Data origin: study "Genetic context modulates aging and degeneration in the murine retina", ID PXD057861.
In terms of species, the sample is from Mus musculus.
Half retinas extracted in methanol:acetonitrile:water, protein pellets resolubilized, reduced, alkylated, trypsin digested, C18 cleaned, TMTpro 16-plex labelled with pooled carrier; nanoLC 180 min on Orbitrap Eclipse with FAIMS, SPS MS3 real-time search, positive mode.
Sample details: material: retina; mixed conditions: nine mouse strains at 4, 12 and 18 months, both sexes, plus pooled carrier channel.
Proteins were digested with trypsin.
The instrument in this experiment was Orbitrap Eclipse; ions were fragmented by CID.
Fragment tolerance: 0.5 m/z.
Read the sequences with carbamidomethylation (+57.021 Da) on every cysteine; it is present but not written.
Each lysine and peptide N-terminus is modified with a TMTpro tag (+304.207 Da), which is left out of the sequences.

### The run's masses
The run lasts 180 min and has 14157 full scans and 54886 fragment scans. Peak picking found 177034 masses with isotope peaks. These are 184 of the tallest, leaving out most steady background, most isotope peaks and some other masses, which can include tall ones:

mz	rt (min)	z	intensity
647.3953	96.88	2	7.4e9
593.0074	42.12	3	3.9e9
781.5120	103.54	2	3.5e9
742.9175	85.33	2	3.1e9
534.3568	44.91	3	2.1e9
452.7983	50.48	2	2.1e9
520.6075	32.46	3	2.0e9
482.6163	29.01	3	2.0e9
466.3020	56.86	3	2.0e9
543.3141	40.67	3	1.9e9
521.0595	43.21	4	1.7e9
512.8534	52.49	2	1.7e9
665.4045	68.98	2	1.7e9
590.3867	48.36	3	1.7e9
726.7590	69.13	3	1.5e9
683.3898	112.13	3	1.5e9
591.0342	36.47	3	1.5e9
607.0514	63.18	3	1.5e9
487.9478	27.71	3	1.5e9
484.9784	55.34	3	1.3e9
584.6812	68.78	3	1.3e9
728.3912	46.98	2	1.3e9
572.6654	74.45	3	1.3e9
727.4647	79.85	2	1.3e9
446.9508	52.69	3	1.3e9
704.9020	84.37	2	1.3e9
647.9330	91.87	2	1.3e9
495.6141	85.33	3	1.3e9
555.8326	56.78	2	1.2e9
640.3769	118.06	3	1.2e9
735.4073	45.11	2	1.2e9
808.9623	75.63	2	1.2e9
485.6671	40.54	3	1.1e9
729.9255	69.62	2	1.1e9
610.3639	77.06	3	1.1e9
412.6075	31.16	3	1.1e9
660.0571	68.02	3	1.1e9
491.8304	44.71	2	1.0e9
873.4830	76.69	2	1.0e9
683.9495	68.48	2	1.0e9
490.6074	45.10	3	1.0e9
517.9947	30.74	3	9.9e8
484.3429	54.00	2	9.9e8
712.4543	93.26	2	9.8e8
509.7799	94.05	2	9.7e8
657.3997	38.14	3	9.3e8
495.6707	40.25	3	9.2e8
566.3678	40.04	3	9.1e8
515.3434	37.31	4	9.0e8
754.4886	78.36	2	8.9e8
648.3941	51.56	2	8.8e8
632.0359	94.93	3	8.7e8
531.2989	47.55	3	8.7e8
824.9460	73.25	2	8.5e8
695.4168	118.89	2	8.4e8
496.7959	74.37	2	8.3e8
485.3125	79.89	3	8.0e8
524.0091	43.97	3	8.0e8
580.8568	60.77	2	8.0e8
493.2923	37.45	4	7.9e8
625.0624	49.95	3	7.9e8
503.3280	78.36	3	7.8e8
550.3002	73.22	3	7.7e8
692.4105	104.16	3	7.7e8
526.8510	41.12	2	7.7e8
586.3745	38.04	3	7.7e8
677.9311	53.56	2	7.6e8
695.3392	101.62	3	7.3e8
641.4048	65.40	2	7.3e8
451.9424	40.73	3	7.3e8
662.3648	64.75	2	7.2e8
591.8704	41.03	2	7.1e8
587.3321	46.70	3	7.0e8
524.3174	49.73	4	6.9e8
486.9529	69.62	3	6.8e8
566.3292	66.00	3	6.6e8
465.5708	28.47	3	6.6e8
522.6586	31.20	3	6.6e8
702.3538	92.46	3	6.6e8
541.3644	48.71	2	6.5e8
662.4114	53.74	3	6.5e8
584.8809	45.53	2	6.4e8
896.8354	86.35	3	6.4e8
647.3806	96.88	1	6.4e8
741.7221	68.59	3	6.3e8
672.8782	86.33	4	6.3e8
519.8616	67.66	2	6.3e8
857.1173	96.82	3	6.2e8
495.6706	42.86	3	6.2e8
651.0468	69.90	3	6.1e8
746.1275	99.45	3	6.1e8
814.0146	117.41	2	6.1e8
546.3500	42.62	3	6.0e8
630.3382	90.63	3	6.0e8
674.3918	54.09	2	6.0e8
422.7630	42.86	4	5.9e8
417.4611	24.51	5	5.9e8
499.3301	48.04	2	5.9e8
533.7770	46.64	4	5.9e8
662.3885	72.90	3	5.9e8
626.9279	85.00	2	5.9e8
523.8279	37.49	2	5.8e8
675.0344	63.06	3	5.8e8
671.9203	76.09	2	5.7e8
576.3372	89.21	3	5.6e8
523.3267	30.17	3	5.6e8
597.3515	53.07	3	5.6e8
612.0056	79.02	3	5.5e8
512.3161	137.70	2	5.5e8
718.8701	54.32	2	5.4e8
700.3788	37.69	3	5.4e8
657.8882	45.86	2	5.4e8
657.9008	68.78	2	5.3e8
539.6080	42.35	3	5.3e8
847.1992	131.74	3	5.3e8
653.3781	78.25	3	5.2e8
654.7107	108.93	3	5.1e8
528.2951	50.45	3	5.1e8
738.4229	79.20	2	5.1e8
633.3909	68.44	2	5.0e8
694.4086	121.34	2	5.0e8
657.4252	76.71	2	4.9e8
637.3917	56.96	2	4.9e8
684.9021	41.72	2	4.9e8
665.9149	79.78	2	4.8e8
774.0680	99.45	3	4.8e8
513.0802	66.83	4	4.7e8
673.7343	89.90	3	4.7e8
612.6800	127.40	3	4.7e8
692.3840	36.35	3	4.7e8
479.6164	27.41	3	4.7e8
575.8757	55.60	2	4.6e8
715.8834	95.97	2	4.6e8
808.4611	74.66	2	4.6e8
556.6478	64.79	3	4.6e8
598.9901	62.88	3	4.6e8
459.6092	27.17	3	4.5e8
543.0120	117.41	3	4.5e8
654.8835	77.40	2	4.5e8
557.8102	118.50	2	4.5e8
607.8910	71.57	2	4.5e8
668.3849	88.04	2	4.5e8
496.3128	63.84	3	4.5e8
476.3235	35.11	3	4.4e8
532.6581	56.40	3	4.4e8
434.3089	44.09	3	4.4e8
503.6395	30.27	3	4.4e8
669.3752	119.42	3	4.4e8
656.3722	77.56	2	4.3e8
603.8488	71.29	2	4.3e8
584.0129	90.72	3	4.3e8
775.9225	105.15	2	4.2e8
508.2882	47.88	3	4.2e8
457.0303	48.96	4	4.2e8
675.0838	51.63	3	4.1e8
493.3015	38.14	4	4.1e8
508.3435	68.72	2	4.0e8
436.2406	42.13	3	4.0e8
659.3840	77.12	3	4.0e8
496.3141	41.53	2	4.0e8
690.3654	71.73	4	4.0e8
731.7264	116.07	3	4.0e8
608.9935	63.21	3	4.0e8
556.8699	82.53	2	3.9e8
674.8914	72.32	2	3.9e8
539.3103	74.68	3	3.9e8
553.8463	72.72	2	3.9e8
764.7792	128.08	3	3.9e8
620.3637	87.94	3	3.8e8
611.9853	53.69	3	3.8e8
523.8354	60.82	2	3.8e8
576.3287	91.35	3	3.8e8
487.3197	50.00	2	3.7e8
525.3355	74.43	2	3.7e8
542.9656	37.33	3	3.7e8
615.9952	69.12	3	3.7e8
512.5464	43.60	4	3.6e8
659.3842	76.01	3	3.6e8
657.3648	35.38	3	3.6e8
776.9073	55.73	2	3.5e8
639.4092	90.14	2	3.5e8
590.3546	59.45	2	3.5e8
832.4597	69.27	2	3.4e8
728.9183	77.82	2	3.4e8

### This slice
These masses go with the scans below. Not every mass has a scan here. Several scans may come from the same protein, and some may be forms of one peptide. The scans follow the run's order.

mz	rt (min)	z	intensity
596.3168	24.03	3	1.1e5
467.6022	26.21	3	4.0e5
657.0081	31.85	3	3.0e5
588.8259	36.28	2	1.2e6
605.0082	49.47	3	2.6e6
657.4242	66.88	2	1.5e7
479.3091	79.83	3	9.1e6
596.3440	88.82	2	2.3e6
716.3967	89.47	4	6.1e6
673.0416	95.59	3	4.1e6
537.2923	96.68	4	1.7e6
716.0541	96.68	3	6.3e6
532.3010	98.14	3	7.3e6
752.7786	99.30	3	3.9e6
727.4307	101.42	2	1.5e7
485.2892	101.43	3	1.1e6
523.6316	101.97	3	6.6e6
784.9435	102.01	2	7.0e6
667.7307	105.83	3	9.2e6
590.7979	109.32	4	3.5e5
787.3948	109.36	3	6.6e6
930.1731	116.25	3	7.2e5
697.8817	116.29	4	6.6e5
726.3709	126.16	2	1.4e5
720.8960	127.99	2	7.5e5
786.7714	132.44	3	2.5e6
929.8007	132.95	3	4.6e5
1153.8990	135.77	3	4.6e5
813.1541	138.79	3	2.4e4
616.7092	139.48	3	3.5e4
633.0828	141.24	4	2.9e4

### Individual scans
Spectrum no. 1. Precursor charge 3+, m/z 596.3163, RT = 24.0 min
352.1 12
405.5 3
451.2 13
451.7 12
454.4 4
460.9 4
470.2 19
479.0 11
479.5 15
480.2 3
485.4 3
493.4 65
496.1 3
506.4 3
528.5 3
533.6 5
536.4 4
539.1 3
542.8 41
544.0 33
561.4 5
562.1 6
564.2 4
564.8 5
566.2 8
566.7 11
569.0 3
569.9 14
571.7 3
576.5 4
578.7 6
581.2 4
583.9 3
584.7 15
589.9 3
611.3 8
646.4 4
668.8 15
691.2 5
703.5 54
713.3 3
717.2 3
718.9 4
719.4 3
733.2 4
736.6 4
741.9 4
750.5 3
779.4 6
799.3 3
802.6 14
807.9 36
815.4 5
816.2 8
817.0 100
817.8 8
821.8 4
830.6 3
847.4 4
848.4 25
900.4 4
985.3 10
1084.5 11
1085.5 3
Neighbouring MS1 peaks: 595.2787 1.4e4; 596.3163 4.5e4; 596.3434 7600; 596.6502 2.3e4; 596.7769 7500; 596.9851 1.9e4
Peak labels: 451.2 = y1+ +K, 566.2 = y2+ +D, 703.5 = y3+ +H, 802.6 = y4+ +V, 470.2 = y5++ +H, 584.7 = y7++ +ND, 713.3 = y9++ +QE, 733.2 = b4+, 848.4 = b5+ +D, 985.3 = b6+ +H, 493.4 = b6++, 1084.5 = b7+ +V, 542.8 = b7++, 611.3 = b8++ +H, 668.8 = b9++ +D, 352.1 = y3++ or y6+++, 1085.5 = b7+ 13C
Ranked matches:
- GQENDHVHDK	very high

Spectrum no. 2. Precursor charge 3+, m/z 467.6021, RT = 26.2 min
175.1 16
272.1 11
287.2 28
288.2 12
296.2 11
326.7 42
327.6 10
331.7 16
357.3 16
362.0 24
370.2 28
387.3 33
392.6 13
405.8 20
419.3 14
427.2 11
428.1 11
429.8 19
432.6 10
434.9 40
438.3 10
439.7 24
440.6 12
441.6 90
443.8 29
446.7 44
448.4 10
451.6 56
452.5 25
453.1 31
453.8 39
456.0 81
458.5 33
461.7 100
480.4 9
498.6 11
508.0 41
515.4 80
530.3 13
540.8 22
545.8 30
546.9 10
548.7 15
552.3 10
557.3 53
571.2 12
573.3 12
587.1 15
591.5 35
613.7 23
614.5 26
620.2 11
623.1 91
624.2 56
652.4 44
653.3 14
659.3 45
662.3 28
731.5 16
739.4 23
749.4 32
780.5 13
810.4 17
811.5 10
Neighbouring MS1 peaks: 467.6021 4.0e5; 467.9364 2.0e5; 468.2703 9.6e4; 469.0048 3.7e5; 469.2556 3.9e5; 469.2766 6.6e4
Peak labels: 175.1 = y1+ +R, 288.2 = y2+ +L, 387.3 = y3+ +V, 515.4 = y4+ +Q, 652.4 = y5+ +H, 326.7 = y5++, 739.4 = y6+ +S, 810.4 = y7+ +A, 405.8 = y7++, 662.3 = b4+, 749.4 = b5+ +S, 443.8 = b6++ +H, 508.0 = b7++ +Q, 557.3 = b8++ +V, 370.2 = y6++ or y3-NH3+, 461.7 = p-H2O+++, 653.3 = y5+ 13C, 811.5 = y7+ 13C
Ranked matches:
- GTQASHQVLR	very high

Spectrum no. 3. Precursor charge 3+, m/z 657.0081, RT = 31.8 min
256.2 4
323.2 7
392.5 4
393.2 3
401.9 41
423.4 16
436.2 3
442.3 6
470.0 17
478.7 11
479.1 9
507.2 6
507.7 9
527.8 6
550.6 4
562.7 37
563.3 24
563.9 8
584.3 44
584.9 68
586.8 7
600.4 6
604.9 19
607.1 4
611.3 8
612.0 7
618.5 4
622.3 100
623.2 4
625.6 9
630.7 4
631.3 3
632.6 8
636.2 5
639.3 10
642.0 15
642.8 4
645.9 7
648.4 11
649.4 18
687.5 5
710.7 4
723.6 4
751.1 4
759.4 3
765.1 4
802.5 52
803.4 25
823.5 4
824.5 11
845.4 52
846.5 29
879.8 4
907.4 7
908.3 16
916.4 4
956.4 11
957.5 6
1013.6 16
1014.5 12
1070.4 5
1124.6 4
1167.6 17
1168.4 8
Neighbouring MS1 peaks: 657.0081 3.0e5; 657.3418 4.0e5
Peak labels: 436.2 = y4+, 649.4 = y6+ +VN, 845.4 = y8+ +PV, 423.4 = y8++, 916.4 = y9+ +A, 1013.6 = y10+ +P, 507.7 = y10++, 1070.4 = y11+ +G, 1167.6 = y12+ +P, 584.3 = y12++, 642.0 = y13++ +D, 442.3 = b1+ +H, 600.4 = b3+ +SA, 687.5 = b4+ +S, 802.5 = b5+ +D, 401.9 = b5++, 956.4 = b7+ +PG, 478.7 = b7++, 1124.6 = b9+ +PA, 562.7 = b9++, 611.3 = b10++ +P, 710.7 = b12++ +VV, 631.3 = y6-H2O+, 803.4 = b5+ 13C, 846.5 = y8+ 13C, 957.5 = b7+ 13C, 1014.5 = y10+ 13C, 1168.4 = y12+ 13C
Ranked matches:
- HSASDPGPAPVVNSSSR	very high

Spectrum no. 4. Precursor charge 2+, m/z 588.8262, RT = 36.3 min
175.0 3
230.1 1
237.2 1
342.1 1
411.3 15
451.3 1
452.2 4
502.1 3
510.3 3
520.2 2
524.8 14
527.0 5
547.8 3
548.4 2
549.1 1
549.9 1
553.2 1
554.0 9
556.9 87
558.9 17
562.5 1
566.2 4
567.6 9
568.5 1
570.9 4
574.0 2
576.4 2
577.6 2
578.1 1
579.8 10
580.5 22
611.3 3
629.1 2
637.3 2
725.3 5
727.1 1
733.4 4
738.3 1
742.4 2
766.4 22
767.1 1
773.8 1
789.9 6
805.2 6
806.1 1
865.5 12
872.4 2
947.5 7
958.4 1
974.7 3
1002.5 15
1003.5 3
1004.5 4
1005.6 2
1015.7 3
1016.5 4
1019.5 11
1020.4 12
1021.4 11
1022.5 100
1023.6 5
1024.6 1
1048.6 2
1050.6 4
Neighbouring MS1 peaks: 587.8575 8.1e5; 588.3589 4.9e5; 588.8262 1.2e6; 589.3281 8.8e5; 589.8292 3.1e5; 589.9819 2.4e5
Peak labels: 175.0 = y1+ +R, 411.3 = y3+ +VH, 611.3 = y5+ +AE, 725.3 = y6+ +N, 452.2 = b1+ +F, 566.2 = b2+ +N, 637.3 = b3+ +A, 766.4 = b4+ +E, 865.5 = b5+ +V, 1002.5 = b6+ +H, 548.4 = b2-H2O+, 579.8 = p-H2O++, 1003.5 = b6+ 13C
Ranked matches:
- FNAEVHR	very high

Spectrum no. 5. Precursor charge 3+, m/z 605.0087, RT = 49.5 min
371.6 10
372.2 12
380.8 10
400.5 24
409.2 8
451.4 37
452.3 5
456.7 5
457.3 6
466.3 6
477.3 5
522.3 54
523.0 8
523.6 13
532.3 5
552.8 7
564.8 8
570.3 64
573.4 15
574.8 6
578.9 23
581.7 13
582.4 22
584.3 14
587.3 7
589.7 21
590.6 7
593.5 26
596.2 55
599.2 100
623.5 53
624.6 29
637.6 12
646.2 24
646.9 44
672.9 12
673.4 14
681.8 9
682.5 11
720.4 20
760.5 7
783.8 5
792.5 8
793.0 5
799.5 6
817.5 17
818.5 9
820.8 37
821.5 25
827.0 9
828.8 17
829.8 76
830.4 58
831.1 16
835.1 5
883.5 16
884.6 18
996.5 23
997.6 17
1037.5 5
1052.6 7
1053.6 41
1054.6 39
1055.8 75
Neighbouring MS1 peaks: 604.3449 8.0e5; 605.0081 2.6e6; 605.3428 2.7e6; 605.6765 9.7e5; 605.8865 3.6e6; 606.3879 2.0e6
Peak labels: 451.4 = y1+ +K, 522.3 = y2+ +A, 623.5 = y3+ +T, 760.5 = y4+ +H, 380.8 = y4++, 817.5 = y5+ +G, 409.2 = y5++, 466.3 = y6++ +L, 477.3 = b2+ +TA, 720.4 = b4+ +EN, 883.5 = b5+ +Y, 996.5 = b6+ +L, 1053.6 = b7+ +G, 596.2 = b8++ +H, 681.8 = b10++ +TA, 799.5 = y5-H2O+, 672.9 = b10-H2O++, 599.2 = p-H2O+++, 452.3 = y1+ 13C, 818.5 = y5+ 13C, 997.6 = b6+ 13C
Ranked matches:
- TAENYLGHTAK	very high

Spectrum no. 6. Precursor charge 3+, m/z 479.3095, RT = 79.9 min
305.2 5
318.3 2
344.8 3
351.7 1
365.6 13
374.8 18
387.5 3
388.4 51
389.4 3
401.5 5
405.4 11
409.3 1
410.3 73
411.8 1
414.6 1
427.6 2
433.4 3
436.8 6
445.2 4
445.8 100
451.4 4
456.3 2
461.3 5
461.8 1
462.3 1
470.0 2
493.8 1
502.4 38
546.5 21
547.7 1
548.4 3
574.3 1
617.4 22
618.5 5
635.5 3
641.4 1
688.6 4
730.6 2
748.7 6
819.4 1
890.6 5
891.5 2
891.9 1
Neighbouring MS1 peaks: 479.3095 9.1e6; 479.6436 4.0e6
Peak labels: no ion series assigned
Ranked matches: unknown

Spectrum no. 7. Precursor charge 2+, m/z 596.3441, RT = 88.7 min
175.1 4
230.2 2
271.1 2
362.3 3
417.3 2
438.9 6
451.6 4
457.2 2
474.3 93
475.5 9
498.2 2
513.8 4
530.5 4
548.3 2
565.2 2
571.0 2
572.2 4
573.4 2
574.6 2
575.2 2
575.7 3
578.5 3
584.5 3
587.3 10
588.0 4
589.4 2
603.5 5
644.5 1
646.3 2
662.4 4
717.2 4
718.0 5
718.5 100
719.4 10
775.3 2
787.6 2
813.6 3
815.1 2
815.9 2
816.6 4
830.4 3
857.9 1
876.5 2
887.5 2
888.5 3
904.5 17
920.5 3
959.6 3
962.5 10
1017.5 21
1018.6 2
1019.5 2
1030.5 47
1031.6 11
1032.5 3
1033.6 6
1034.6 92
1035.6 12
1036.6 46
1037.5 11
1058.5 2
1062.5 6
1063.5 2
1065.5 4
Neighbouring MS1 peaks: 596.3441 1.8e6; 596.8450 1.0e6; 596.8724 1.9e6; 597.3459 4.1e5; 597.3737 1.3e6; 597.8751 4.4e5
Peak labels: 175.1 = y1+ +R, 474.3 = y3+ +WL, 589.4 = y4+ +D, 717.2 = y5+ +Q, 830.4 = y6+ +L, 362.3 = b1+ +G, 603.5 = b3+ +LQ, 718.5 = b4+ +D, 904.5 = b5+ +W, 1017.5 = b6+ +L, 887.5 = b5-NH3+, 587.3 = p-H2O++, 719.4 = b4+ 13C, 1018.6 = b6+ 13C
Ranked matches:
- GLQDWLR	very high

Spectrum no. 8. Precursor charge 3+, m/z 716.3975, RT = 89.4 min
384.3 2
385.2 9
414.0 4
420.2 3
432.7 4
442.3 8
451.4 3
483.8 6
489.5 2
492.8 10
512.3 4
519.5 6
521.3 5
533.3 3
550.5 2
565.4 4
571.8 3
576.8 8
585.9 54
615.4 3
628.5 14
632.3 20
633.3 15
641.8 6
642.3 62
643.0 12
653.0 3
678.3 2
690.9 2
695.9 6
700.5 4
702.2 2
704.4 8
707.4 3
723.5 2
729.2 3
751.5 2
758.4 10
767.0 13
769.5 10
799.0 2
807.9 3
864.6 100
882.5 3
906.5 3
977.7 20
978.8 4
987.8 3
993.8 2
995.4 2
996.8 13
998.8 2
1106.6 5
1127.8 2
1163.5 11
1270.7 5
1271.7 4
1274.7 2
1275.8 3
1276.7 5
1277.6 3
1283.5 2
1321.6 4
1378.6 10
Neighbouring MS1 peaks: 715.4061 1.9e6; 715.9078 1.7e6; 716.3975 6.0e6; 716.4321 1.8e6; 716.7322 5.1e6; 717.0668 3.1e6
Peak labels: 420.2 = y4+, 533.3 = y5+ +I, 432.7 = y8++ +PSF, 977.7 = y9+ +L, 489.5 = y9++, 1106.6 = y10+ +E, 1163.5 = y11+ +G, 1321.6 = y13+ +GT, 1378.6 = y14+ +G, 758.4 = y15++ +H, 519.5 = b2+ +TI, 632.3 = b3+ +L, 769.5 = b4+ +H, 385.2 = b4++, 442.3 = b6++ +GG, 492.8 = b7++ +T, 521.3 = b8++ +G, 585.9 = b9++ +E, 642.3 = b10++ +L, 690.9 = b11++ +P, 807.9 = b13++ +SF, 751.5 = b4-H2O+, 864.6 = b14++ or y8+, 978.8 = y9+ 13C
Ranked matches:
- TILHGGTGELPSFITGSR	very high

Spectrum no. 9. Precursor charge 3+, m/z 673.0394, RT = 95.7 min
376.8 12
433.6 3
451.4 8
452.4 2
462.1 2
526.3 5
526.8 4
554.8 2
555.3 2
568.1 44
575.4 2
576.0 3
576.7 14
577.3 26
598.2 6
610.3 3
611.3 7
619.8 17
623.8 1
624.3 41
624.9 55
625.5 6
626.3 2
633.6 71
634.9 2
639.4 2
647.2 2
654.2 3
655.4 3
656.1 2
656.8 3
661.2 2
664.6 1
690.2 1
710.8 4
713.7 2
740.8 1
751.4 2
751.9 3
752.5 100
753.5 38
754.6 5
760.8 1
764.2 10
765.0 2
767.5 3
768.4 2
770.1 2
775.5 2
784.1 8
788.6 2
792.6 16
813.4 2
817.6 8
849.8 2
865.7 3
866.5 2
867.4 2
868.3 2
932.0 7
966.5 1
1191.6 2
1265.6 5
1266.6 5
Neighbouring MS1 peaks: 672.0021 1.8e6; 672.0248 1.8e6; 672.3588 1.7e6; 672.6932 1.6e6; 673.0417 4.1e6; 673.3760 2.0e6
Peak labels: 451.4 = y1+ +K, 655.4 = y3+ +GF, 752.5 = y4+ +P, 376.8 = y4++, 865.7 = y5+ +L, 966.5 = y6+ +T, 526.3 = b6++, 576.7 = b7++ +T, 1265.6 = b8+ +L, 633.6 = b8++, 784.1 = b11++ +PGF, 568.1 = b7-H2O++, 624.3 = b8-H2O++, 452.4 = y1+ 13C, 753.5 = y4+ 13C, 866.5 = y5+ 13C
Ranked matches:
- GFHFEETLPGFK	very high

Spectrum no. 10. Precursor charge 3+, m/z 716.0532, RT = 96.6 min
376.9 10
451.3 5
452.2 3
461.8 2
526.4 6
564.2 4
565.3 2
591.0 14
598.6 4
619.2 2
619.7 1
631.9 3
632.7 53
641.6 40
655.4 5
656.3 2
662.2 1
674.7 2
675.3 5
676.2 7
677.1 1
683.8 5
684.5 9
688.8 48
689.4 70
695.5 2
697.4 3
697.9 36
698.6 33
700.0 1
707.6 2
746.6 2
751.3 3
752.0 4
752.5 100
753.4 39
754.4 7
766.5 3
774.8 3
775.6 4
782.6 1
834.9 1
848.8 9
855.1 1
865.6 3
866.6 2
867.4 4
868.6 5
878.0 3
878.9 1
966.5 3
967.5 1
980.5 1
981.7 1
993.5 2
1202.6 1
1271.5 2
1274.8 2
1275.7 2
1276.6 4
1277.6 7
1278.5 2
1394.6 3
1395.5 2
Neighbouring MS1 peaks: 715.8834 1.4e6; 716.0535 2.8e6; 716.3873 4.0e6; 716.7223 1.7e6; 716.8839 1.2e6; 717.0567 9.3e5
Relative to scan 9, the neutral mass is about 129.04 Da heavier. Shared peaks include scan 9's y1+, y3+, y4+, y4++, y5+ and y6+. Moved by the same mass, divided by the ion's charge: that scan's b6++ to 591.0 (b7++ here), b7++ to 641.6 (b8++ here), b8+ to 1394.6 (b9+ here), b8++ to 697.9 (b9++ here).
Peak labels: 451.3 = y1+ +K, 598.6 = y2+ +F, 655.4 = y3+ +G, 752.5 = y4+ +P, 376.9 = y4++, 865.6 = y5+ +L, 966.5 = y6+ +T, 461.8 = b5++, 526.4 = b6++ +E, 591.0 = b7++ +E, 641.6 = b8++ +T, 1394.6 = b9+ +L, 697.9 = b9++, 774.8 = b11++ +PG, 688.8 = b9-H2O++, 848.8 = b12++ or y12-NH3++, 656.3 = y3+ 13C, 753.4 = y4+ 13C, 866.6 = y5+ 13C, 967.5 = y6+ 13C, 1395.5 = b9+ 13C
Ranked matches:
- EGFHFEETLPGFK	very high

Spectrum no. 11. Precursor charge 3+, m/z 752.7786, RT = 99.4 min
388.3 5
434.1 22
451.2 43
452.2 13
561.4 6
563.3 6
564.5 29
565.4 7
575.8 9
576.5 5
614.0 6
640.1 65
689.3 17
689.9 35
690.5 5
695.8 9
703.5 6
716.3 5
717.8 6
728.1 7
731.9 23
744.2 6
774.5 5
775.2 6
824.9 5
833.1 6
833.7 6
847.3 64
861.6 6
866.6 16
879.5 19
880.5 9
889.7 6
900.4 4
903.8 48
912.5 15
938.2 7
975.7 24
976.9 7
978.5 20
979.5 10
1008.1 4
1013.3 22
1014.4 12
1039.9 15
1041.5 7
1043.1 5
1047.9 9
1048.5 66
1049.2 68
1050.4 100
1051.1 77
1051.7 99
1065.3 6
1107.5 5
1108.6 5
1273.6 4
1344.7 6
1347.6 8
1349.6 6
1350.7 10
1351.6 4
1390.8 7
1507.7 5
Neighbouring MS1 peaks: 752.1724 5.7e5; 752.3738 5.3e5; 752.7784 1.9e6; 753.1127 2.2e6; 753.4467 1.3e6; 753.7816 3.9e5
Peak labels: 451.2 = y1+ +K, 564.5 = y2+ +L, 879.5 = y4+ +EW, 978.5 = y5+ +V, 1107.5 = y6+ +E, 1390.8 = y8+ +PW, 695.8 = y8++, 866.6 = b2+ +EK, 575.8 = b4++ +PW, 640.1 = b5++ +E, 689.9 = b6++ +V, 847.3 = b8++ +EW, 903.8 = b9++ +L, 434.1 = b1+ or b2++, 452.2 = y1+ 13C, 565.4 = y2+ 13C, 880.5 = y4+ 13C, 979.5 = y5+ 13C, 1108.6 = y6+ 13C
Ranked matches:
- EKPWEVEWLK	very high

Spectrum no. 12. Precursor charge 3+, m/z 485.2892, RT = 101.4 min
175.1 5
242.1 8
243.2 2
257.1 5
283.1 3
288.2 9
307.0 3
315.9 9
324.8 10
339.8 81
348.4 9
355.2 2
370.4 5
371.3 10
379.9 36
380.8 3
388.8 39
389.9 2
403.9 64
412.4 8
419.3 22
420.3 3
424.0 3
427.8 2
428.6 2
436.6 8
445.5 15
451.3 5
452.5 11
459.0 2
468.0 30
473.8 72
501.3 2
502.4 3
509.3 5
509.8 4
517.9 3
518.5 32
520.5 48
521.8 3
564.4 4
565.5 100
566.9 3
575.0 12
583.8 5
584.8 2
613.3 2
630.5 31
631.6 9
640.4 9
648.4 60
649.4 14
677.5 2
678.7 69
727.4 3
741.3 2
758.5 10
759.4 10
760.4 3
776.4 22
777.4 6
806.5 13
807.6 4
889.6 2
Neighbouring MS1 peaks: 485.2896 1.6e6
Peak labels: 175.1 = y1+ +R, 288.2 = y2+ +L, 419.3 = y3+ +M, 520.5 = y4+ +T, 648.4 = y5+ +Q, 324.8 = y5++, 776.4 = y6+ +Q, 388.8 = y6++, 889.6 = y7+ +L, 445.5 = y7++, 452.5 = b1+ +F, 565.5 = b2+ +L, 678.7 = b3+ +L, 806.5 = b4+ +Q, 403.9 = b4++, 468.0 = b5++ +Q, 518.5 = b6++ +T, 640.4 = b8++ +ML, 315.9 = y5-H2O++, 758.5 = y6-H2O+, 759.4 = y6-NH3+, 436.6 = y7-H2O++, 575.0 = b7-H2O++, 420.3 = y3+ 13C, 649.4 = y5+ 13C, 760.4 = y6-NH3+ 13C, 777.4 = y6+ 13C, 807.6 = b4+ 13C
Ranked matches:
- FLLQQTMLR	very high

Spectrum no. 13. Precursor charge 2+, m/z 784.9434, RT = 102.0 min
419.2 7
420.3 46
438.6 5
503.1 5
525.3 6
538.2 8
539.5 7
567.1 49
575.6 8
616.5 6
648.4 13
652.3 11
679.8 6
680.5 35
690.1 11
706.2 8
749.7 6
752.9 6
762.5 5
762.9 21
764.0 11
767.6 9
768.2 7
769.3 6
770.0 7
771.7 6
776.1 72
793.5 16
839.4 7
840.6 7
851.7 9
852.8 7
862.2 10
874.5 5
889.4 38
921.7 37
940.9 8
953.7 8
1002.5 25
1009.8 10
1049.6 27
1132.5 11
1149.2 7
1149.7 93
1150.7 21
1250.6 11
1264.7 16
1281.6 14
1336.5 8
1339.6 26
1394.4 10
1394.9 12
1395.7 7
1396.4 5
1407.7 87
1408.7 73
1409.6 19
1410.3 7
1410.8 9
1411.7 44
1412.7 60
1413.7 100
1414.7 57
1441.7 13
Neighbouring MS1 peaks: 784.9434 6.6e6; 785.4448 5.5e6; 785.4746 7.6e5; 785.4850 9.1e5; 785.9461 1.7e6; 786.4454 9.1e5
Against scan 12, the neutral mass is about 115.03 Da heavier. Shared peaks include scan 12's y3+, y5+ and y7+. Shifted by that mass: that scan's b1+ to 567.1 (b2+ here), b2+ to 680.5 (b3+ here), b3+ to 793.5 (b4+ here), b4+ to 921.7 (b5+ here).
Peak labels: 419.2 = y3+ +MLR, 648.4 = y5+ +QT, 889.4 = y7+ +LQ, 1002.5 = y8+ +L, 1149.7 = y9+ +F, 575.6 = y9++, 420.3 = b1+ +D, 567.1 = b2+ +F, 680.5 = b3+ +L, 793.5 = b4+ +L, 921.7 = b5+ +Q, 1049.6 = b6+ +Q, 1281.6 = b8+ +TM, 1394.9 = b9+ +L, 1264.7 = b8-NH3+, 652.3 = a3+, 1132.5 = b7-H2O+ or y9-NH3+, 776.1 = p-H2O++
Ranked matches:
- DFLLQQTMLR	very high

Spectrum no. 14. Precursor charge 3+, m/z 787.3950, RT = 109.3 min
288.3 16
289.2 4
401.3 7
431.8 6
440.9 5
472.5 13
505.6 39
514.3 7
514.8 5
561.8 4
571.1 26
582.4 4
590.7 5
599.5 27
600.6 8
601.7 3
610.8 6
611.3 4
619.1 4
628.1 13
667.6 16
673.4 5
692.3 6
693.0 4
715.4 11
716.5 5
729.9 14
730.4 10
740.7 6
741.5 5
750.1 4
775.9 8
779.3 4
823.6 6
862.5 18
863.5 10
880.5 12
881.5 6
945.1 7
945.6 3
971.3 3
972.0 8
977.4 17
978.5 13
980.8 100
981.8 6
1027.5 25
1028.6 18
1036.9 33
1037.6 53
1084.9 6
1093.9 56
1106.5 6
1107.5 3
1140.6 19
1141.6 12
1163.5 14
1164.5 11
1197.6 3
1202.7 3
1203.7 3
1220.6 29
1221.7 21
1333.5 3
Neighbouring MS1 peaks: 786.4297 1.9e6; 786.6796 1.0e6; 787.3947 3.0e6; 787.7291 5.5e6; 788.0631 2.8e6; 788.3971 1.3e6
Peak labels: 288.3 = y2+ +LR, 401.3 = y3+ +L, 472.5 = y4+ +A, 715.4 = y6+ +DQ, 862.5 = y7+ +F, 977.4 = y8+ +D, 1106.5 = y9+ +E, 1163.5 = y10+ +G, 1220.6 = y11+ +G, 610.8 = y11++, 1333.5 = y12+ +L, 667.6 = y12++, 779.3 = b5+, 880.5 = b6+ +T, 1027.5 = b7+ +F, 1140.6 = b8+ +L, 571.1 = b8++, 1197.6 = b9+ +G, 599.5 = b9++, 628.1 = b10++ +G, 692.3 = b11++ +E, 823.6 = b13++ +DF, 945.1 = b15++ +DQ, 980.8 = b16++ +A, 1036.9 = b17++ +L, 1093.9 = b18++ +L, 716.5 = y6+ 13C, 863.5 = y7+ 13C, 881.5 = b6+ 13C, 978.5 = y8+ 13C, 1028.6 = b7+ 13C, 1107.5 = y9+ 13C, 1141.6 = b8+ 13C, 1164.5 = y10+ 13C, 1221.7 = y11+ 13C
Ranked matches:
- STNGDTFLGGEDFDQALLR	very high

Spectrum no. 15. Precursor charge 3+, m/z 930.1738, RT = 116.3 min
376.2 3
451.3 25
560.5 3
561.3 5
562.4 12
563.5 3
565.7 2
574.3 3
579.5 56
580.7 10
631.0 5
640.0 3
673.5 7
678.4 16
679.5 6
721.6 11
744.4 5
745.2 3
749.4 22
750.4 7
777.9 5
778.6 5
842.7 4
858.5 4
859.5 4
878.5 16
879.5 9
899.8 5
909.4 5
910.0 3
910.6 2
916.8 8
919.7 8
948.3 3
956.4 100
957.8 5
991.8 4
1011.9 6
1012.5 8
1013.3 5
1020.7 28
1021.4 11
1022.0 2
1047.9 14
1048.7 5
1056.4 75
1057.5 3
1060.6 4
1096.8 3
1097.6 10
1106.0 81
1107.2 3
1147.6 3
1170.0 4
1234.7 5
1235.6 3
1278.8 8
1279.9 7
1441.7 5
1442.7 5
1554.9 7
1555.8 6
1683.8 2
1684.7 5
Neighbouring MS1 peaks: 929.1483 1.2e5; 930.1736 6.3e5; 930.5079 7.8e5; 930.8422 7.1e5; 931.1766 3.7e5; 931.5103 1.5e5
Peak labels: 451.3 = y1+ +K, 579.5 = y2+ +Q, 678.4 = y3+ +V, 749.4 = y4+ +A, 878.5 = y5+ +E, 991.8 = y6+ +L, 1234.7 = y8+ +EN, 376.2 = b1+ +A, 560.5 = b3+ +LA, 673.5 = b4+ +L, 744.4 = b5+ +A, 858.5 = b6+ +N, 1060.6 = b8+ +SD, 1147.6 = b9+ +S, 1278.8 = b10+ +M, 640.0 = b10++, 1441.7 = b11+ +Y, 721.6 = b11++, 1554.9 = b12+ +I, 777.9 = b12++, 1683.8 = b13+ +E, 842.7 = b13++, 956.4 = b15++ +NL, 1020.7 = b16++ +E, 1056.4 = b17++ +A, 1106.0 = b18++ +V, 561.3 = y2-H2O+, 562.4 = y2-NH3+, 631.0 = b10-H2O++, 563.5 = y2-NH3+ 13C, 679.5 = y3+ 13C, 750.4 = y4+ 13C, 879.5 = y5+ 13C, 1235.6 = y8+ 13C, 1279.9 = b10+ 13C, 1442.7 = b11+ 13C, 1555.8 = b12+ 13C
Ranked matches:
- ALALANSDSMYIENLEAVQK	very high

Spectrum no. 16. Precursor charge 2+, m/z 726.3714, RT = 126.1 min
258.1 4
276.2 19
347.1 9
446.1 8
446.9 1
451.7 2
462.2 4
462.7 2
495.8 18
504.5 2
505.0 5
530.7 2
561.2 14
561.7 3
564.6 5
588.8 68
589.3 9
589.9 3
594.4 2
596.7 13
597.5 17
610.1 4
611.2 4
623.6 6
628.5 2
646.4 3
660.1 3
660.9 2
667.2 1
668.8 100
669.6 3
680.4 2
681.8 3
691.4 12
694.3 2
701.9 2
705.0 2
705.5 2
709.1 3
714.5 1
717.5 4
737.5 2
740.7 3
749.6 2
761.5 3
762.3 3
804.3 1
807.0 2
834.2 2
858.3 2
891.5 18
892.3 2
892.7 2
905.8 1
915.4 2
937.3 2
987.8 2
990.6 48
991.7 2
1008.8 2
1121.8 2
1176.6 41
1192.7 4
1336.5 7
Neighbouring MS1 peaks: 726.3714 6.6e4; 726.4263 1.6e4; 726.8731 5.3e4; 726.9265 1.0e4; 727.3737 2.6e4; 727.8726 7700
Peak labels: 276.2 = y2+ +CP, 462.2 = y3+ +W, 561.2 = y4+ +V, 691.4 = b3+ +CLI, 762.3 = b4+ +A, 891.5 = b5+ +E, 990.6 = b6+ +V, 1176.6 = b7+ +W, 1336.5 = b8+ +C, 258.1 = y2-H2O+, 717.5 = p-H2O++, 892.3 = b5+ 13C, 991.7 = b6+ 13C
Ranked matches:
- CLIAEVWCP	very high

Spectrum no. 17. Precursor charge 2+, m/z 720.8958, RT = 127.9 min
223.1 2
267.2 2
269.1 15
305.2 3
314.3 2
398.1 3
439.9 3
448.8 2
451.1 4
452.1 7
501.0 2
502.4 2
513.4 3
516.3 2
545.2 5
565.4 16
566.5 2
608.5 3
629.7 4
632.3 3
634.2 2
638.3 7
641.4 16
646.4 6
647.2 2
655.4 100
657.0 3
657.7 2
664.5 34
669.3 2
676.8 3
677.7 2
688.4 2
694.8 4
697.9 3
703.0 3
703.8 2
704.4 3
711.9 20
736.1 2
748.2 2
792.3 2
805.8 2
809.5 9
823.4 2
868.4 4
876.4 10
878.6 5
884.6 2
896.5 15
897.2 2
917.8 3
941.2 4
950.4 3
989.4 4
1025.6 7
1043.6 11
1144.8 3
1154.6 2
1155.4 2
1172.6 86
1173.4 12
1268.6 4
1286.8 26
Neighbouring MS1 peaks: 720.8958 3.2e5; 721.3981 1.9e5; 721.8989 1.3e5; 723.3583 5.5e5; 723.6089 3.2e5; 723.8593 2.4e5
Peak labels: 269.1 = y2+ +HI, 398.1 = y3+ +E, 545.2 = y4+ +F, 632.3 = y5+ +S, 876.4 = y7+ +PF, 989.4 = y8+ +L, 565.4 = b2+ +FL, 809.5 = b4+ +PF, 896.5 = b5+ +S, 1043.6 = b6+ +F, 1172.6 = b7+ +E, 655.4 = b8++ +H, 1025.6 = b6-H2O+, 1154.6 = b7-H2O+, 711.9 = p-H2O++, 566.5 = b2+ 13C, 1173.4 = b7+ 13C
Ranked matches:
- FLPFSFEHI	very high

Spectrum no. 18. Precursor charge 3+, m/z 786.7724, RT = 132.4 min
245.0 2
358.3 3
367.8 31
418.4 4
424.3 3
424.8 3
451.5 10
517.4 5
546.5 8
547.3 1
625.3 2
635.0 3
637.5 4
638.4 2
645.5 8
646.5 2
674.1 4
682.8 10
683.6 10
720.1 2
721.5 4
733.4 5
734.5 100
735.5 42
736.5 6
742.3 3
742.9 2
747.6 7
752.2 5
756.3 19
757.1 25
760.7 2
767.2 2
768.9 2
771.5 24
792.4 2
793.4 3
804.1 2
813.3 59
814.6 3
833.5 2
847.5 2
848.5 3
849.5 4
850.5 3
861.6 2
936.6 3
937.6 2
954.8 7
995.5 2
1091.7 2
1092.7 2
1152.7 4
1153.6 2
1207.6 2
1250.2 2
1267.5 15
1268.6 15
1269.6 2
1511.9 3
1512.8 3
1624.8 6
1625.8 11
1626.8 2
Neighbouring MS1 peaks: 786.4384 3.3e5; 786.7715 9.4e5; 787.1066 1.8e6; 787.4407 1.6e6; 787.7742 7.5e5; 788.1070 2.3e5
Peak labels: 451.5 = y1+ +K, 637.5 = y2+ +W, 734.5 = y3+ +P, 367.8 = y3++, 847.5 = y4+ +L, 424.3 = y4++, 1091.7 = y6+ +PF, 546.5 = y6++, 418.4 = b1+ +I, 517.4 = b2+ +V, 645.5 = b3+ +Q, 792.4 = b4+ +F, 849.5 = b5+ +G, 936.6 = b6+ +S, 1152.7 = b8+ +TD, 1267.5 = b9+ +D, 682.8 = b10++ +P, 1511.9 = b11+ +F, 756.3 = b11++, 1624.8 = b12+ +L, 813.3 = b12++, 954.8 = b14++ +PW, 848.5 = y12-H2O++, 625.3 = b9-H2O++, 674.1 = b10-H2O++, 804.1 = b12-H2O++, 646.5 = b3+ 13C, 735.5 = y3+ 13C, 937.6 = b6+ 13C, 1092.7 = y6+ 13C, 1153.6 = b8+ 13C, 1268.6 = b9+ 13C
Ranked matches:
- IVQFGSTDDPFLPWK	very high

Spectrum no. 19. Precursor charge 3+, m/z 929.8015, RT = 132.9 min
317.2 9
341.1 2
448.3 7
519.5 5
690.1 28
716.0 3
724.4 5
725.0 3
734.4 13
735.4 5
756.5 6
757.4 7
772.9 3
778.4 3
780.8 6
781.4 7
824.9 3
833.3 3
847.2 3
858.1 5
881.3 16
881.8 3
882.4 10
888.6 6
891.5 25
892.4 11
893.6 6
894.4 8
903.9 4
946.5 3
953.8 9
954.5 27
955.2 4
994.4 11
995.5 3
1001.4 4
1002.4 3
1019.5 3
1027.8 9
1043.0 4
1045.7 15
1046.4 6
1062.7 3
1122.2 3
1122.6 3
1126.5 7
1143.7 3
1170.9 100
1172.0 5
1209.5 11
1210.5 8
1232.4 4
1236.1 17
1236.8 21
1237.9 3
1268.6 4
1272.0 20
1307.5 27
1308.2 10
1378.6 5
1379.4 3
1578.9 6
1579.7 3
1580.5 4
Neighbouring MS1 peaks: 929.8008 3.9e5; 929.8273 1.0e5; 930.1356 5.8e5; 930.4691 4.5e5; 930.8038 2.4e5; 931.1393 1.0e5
Peak labels: 317.2 = y3+ +AAR, 448.3 = y4+ +M, 519.5 = y5+ +A, 734.4 = y7+ +SQ, 881.3 = y8+ +F, 994.4 = y9+ +I, 1122.6 = y10+ +Q, 1209.5 = y11+ +S, 778.4 = b5+, 891.5 = b6+ +L, 1378.6 = b10+, 690.1 = b10++, 1578.9 = b12+ +SI, 833.3 = b13++ +S, 953.8 = b15++ +QI, 1027.8 = b16++ +F, 1170.9 = b19++ +SQA, 1236.1 = b20++ +M, 1272.0 = b21++ +A, 1307.5 = b22++ +A, 724.4 = b11-H2O++, 888.6 = b14-H2O++, 735.4 = y7+ 13C, 892.4 = b6+ 13C, 995.5 = y9+ 13C, 1210.5 = y11+ 13C
Ranked matches:
- ACGANLPENFSISQIFSQAMAAR	very high

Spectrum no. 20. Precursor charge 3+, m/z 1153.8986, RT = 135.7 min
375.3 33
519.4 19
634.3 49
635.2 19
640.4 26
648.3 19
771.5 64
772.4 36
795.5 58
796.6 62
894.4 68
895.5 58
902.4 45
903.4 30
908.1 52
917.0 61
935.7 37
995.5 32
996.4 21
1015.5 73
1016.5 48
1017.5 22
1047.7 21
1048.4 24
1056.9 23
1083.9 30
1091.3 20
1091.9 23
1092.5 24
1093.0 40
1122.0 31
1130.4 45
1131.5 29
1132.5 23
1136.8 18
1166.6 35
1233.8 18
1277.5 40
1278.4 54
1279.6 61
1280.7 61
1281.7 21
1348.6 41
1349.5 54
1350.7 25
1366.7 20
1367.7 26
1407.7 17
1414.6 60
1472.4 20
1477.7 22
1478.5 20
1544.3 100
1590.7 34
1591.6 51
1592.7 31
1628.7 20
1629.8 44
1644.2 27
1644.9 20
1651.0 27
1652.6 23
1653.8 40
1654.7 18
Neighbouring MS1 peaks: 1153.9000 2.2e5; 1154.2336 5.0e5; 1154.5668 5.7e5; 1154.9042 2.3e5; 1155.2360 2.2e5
Peak labels: 375.3 = y3+ +SIR, 634.3 = y6+ +SGD, 771.5 = y7+ +H, 902.4 = y8+ +M, 1015.5 = y9+ +L, 1130.4 = y10+ +D, 1277.5 = y11+ +F, 1348.6 = y12+ +A, 1590.7 = y14+ +NQ, 1091.3 = y19++, 519.4 = b2+ +VD, 648.3 = b3+ +E, 795.5 = b4+ +F, 894.4 = b5+ +V, 995.5 = b6+ +T, 1166.6 = b8+ +GN, 640.4 = b9++ +L, 1366.7 = b10+ +S, 1628.7 = b12+ +FD, 935.7 = b14++ +QI, 1056.9 = b16++ +NQ, 1092.5 = b17++ +A, 1047.7 = y18++ or b16-H2O++, 1279.6 = b9+ or b20++, 635.2 = y6+ 13C, 772.4 = y7+ 13C, 903.4 = y8+ 13C, 996.4 = b6+ 13C, 1016.5 = y9+ 13C, 1131.5 = y10+ 13C
Ranked matches:
- VDEFVTGNLSFDQINQAFDLMHSGDSIR	very high

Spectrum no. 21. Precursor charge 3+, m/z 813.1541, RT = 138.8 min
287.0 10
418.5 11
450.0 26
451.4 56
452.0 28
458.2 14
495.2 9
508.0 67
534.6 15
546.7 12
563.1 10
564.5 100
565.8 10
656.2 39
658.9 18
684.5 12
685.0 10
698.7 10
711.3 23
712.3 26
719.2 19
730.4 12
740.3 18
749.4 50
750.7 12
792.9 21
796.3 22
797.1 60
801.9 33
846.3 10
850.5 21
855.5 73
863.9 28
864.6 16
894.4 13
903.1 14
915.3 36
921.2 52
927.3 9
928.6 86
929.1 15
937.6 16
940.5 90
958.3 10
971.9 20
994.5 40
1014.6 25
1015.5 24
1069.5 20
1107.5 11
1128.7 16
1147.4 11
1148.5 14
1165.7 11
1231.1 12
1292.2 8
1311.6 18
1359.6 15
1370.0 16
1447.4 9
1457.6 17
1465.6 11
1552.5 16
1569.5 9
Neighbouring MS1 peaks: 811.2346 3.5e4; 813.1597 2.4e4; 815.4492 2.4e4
Peak labels: 451.4 = y1+ +K, 711.3 = y3+ +FL, 940.5 = y5+ +QT, 656.2 = y8++ +QNQ, 712.3 = y9++ +L, 915.3 = b5+, 1014.6 = b6+ +V, 508.0 = b6++, 749.4 = b10++, 863.9 = b12++ +QT, 937.6 = b13++ +F, 994.5 = b14++ +L, 928.6 = b13-H2O++, 564.5 = b7++ or y2+
Ranked matches:
- LPLTWVLQNQQTFLK	very high

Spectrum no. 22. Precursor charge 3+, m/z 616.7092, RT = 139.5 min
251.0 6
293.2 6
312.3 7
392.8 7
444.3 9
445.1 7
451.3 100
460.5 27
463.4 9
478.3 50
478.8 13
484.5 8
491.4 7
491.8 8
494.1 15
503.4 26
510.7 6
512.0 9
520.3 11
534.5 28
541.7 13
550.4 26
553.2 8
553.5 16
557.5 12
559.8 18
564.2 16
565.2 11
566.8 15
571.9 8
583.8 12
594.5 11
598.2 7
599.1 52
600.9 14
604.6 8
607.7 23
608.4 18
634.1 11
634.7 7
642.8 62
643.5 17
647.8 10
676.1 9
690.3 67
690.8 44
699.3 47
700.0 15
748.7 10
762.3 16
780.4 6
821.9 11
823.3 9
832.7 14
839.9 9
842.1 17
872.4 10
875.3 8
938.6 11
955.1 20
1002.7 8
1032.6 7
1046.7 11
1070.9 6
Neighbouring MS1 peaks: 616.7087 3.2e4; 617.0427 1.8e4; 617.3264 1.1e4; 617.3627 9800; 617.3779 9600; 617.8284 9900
Peak labels: 451.3 = y1+ +K, 564.2 = y2+ +L, 780.4 = y4+ +DT, 842.1 = b4+, 478.3 = b5++ +L, 642.8 = b8++ +LDT, 699.3 = b9++ +L, 762.3 = y4-H2O+, 875.3 = y5-H2O+, 690.3 = b9-H2O++, 553.2 = a2+
Ranked matches:
- IYNFLLDTLK	very high

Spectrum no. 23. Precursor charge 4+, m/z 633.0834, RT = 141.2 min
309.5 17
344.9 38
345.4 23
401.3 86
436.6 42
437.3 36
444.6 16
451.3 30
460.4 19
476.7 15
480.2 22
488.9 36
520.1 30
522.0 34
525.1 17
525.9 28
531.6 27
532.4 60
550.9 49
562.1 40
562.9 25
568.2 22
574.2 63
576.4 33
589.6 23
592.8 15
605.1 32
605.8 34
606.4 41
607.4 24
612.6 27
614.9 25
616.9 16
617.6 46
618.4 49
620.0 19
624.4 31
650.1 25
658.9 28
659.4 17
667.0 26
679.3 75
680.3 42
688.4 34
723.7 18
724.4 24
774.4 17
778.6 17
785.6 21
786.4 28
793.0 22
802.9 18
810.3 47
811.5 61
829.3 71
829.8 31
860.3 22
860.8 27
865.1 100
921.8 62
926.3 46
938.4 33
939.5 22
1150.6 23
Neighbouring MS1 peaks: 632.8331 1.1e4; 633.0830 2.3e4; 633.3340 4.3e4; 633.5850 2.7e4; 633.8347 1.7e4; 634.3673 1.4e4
Peak labels: 532.4 = y4+, 679.3 = y5+ +F, 810.3 = y6+ +M, 938.4 = y7+ +Q, 786.4 = y12++, 829.3 = y13++ +S, 865.1 = y14++ +A, 921.8 = y15++ +L, 688.4 = b4+, 658.9 = b10++, 860.8 = b13++ +FQQ, 926.3 = b14++ +M, 650.1 = b10-H2O++, 723.7 = b11-H2O++, 680.3 = y5+ 13C, 939.5 = y7+ 13C
Ranked matches:
- LQAALASTQQFQQMFDELR	very high

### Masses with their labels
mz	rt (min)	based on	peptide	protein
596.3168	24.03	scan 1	GQENDHVHDK	Ppig
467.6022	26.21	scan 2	GTQASHQVLR	Trrap
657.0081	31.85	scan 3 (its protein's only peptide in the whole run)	HSASDPGPAPVVNSSSR	Mia3 (rests on one peptide)
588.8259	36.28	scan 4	FNAEVHR	Rpl5
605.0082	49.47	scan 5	TAENYLGHTAK	Hspa9
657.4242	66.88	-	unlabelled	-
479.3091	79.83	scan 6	unlabelled	-
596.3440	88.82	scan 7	GLQDWLR	gag
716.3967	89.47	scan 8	TILHGGTGELPSFITGSR	Aipl1
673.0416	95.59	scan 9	GFHFEETLPGFK	Pgm2l1
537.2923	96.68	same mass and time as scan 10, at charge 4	EGFHFEETLPGFK	Pgm2l1
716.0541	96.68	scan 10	EGFHFEETLPGFK	Pgm2l1
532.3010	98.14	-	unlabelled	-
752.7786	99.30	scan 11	EKPWEVEWLK	Aipl1
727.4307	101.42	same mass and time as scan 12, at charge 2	FLLQQTMLR	Glo1
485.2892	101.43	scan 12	FLLQQTMLR	Glo1
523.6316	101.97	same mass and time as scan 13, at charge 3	DFLLQQTMLR	Glo1
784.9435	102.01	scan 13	DFLLQQTMLR	Glo1
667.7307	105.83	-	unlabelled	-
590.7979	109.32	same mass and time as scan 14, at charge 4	STNGDTFLGGEDFDQALLR	Hspa9
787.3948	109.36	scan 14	STNGDTFLGGEDFDQALLR	Hspa9
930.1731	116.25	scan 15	ALALANSDSMYIENLEAVQK	Esrrb
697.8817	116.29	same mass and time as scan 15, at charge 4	ALALANSDSMYIENLEAVQK	Esrrb
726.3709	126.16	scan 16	CLIAEVWCP	Atp6v0a1 (or a close relative)
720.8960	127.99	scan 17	FLPFSFEHI	Atp6v0a1
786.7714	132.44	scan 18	IVQFGSTDDPFLPWK	Rbbp9
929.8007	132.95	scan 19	ACGANLPENFSISQIFSQAMAAR	Ephx2
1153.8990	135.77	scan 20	VDEFVTGNLSFDQINQAFDLMHSGDSIR	Adh5
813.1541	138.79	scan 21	LPLTWVLQNQQTFLK	Trrap
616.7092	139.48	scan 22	IYNFLLDTLK	Ephx2
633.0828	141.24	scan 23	LQAALASTQQFQQMFDELR	Macf1

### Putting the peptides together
- Scans 2 and 21: 2 peptides of Transformation/transcription domain-associated protein (Trrap, A0A1D5RLL4). These scans cover residues 1172-1186 and 3626-3635 of its 3859 residues.
- Scans 5 and 14: 2 peptides of Stress-70 protein, mitochondrial (Hspa9, P38647). These scans cover residues 177-187 and 266-284 of its 679 residues.
- Scans 8 and 11: 2 peptides of Aryl-hydrocarbon-interacting protein-like 1 (Aipl1, Q924K1). These scans cover residues 15-32 and 215-224 of its 328 residues.
- Scans 9 and 10: 2 peptides of Glucose 1,6-bisphosphate synthase (Pgm2l1, Q8CAA7). These scans cover residues 400-412 of its 621 residues.
- Scans 12 and 13: 2 peptides of Lactoylglutathione lyase (Glo1, Q9CPU0). These scans cover residues 29-38 of its 184 residues.
- Scans 16 and 17: 2 peptides of V-type proton ATPase 116 kDa subunit a 1 (Atp6v0a1, Q9Z1G4). These scans cover residues 325-333 and 824-832 of its 839 residues. 1 of the peptides could also come from a close relative.
- Scans 19 and 22: 2 peptides of Bifunctional epoxide hydrolase 2 (Ephx2, P34914). These scans cover residues 77-99 and 165-174 of its 554 residues.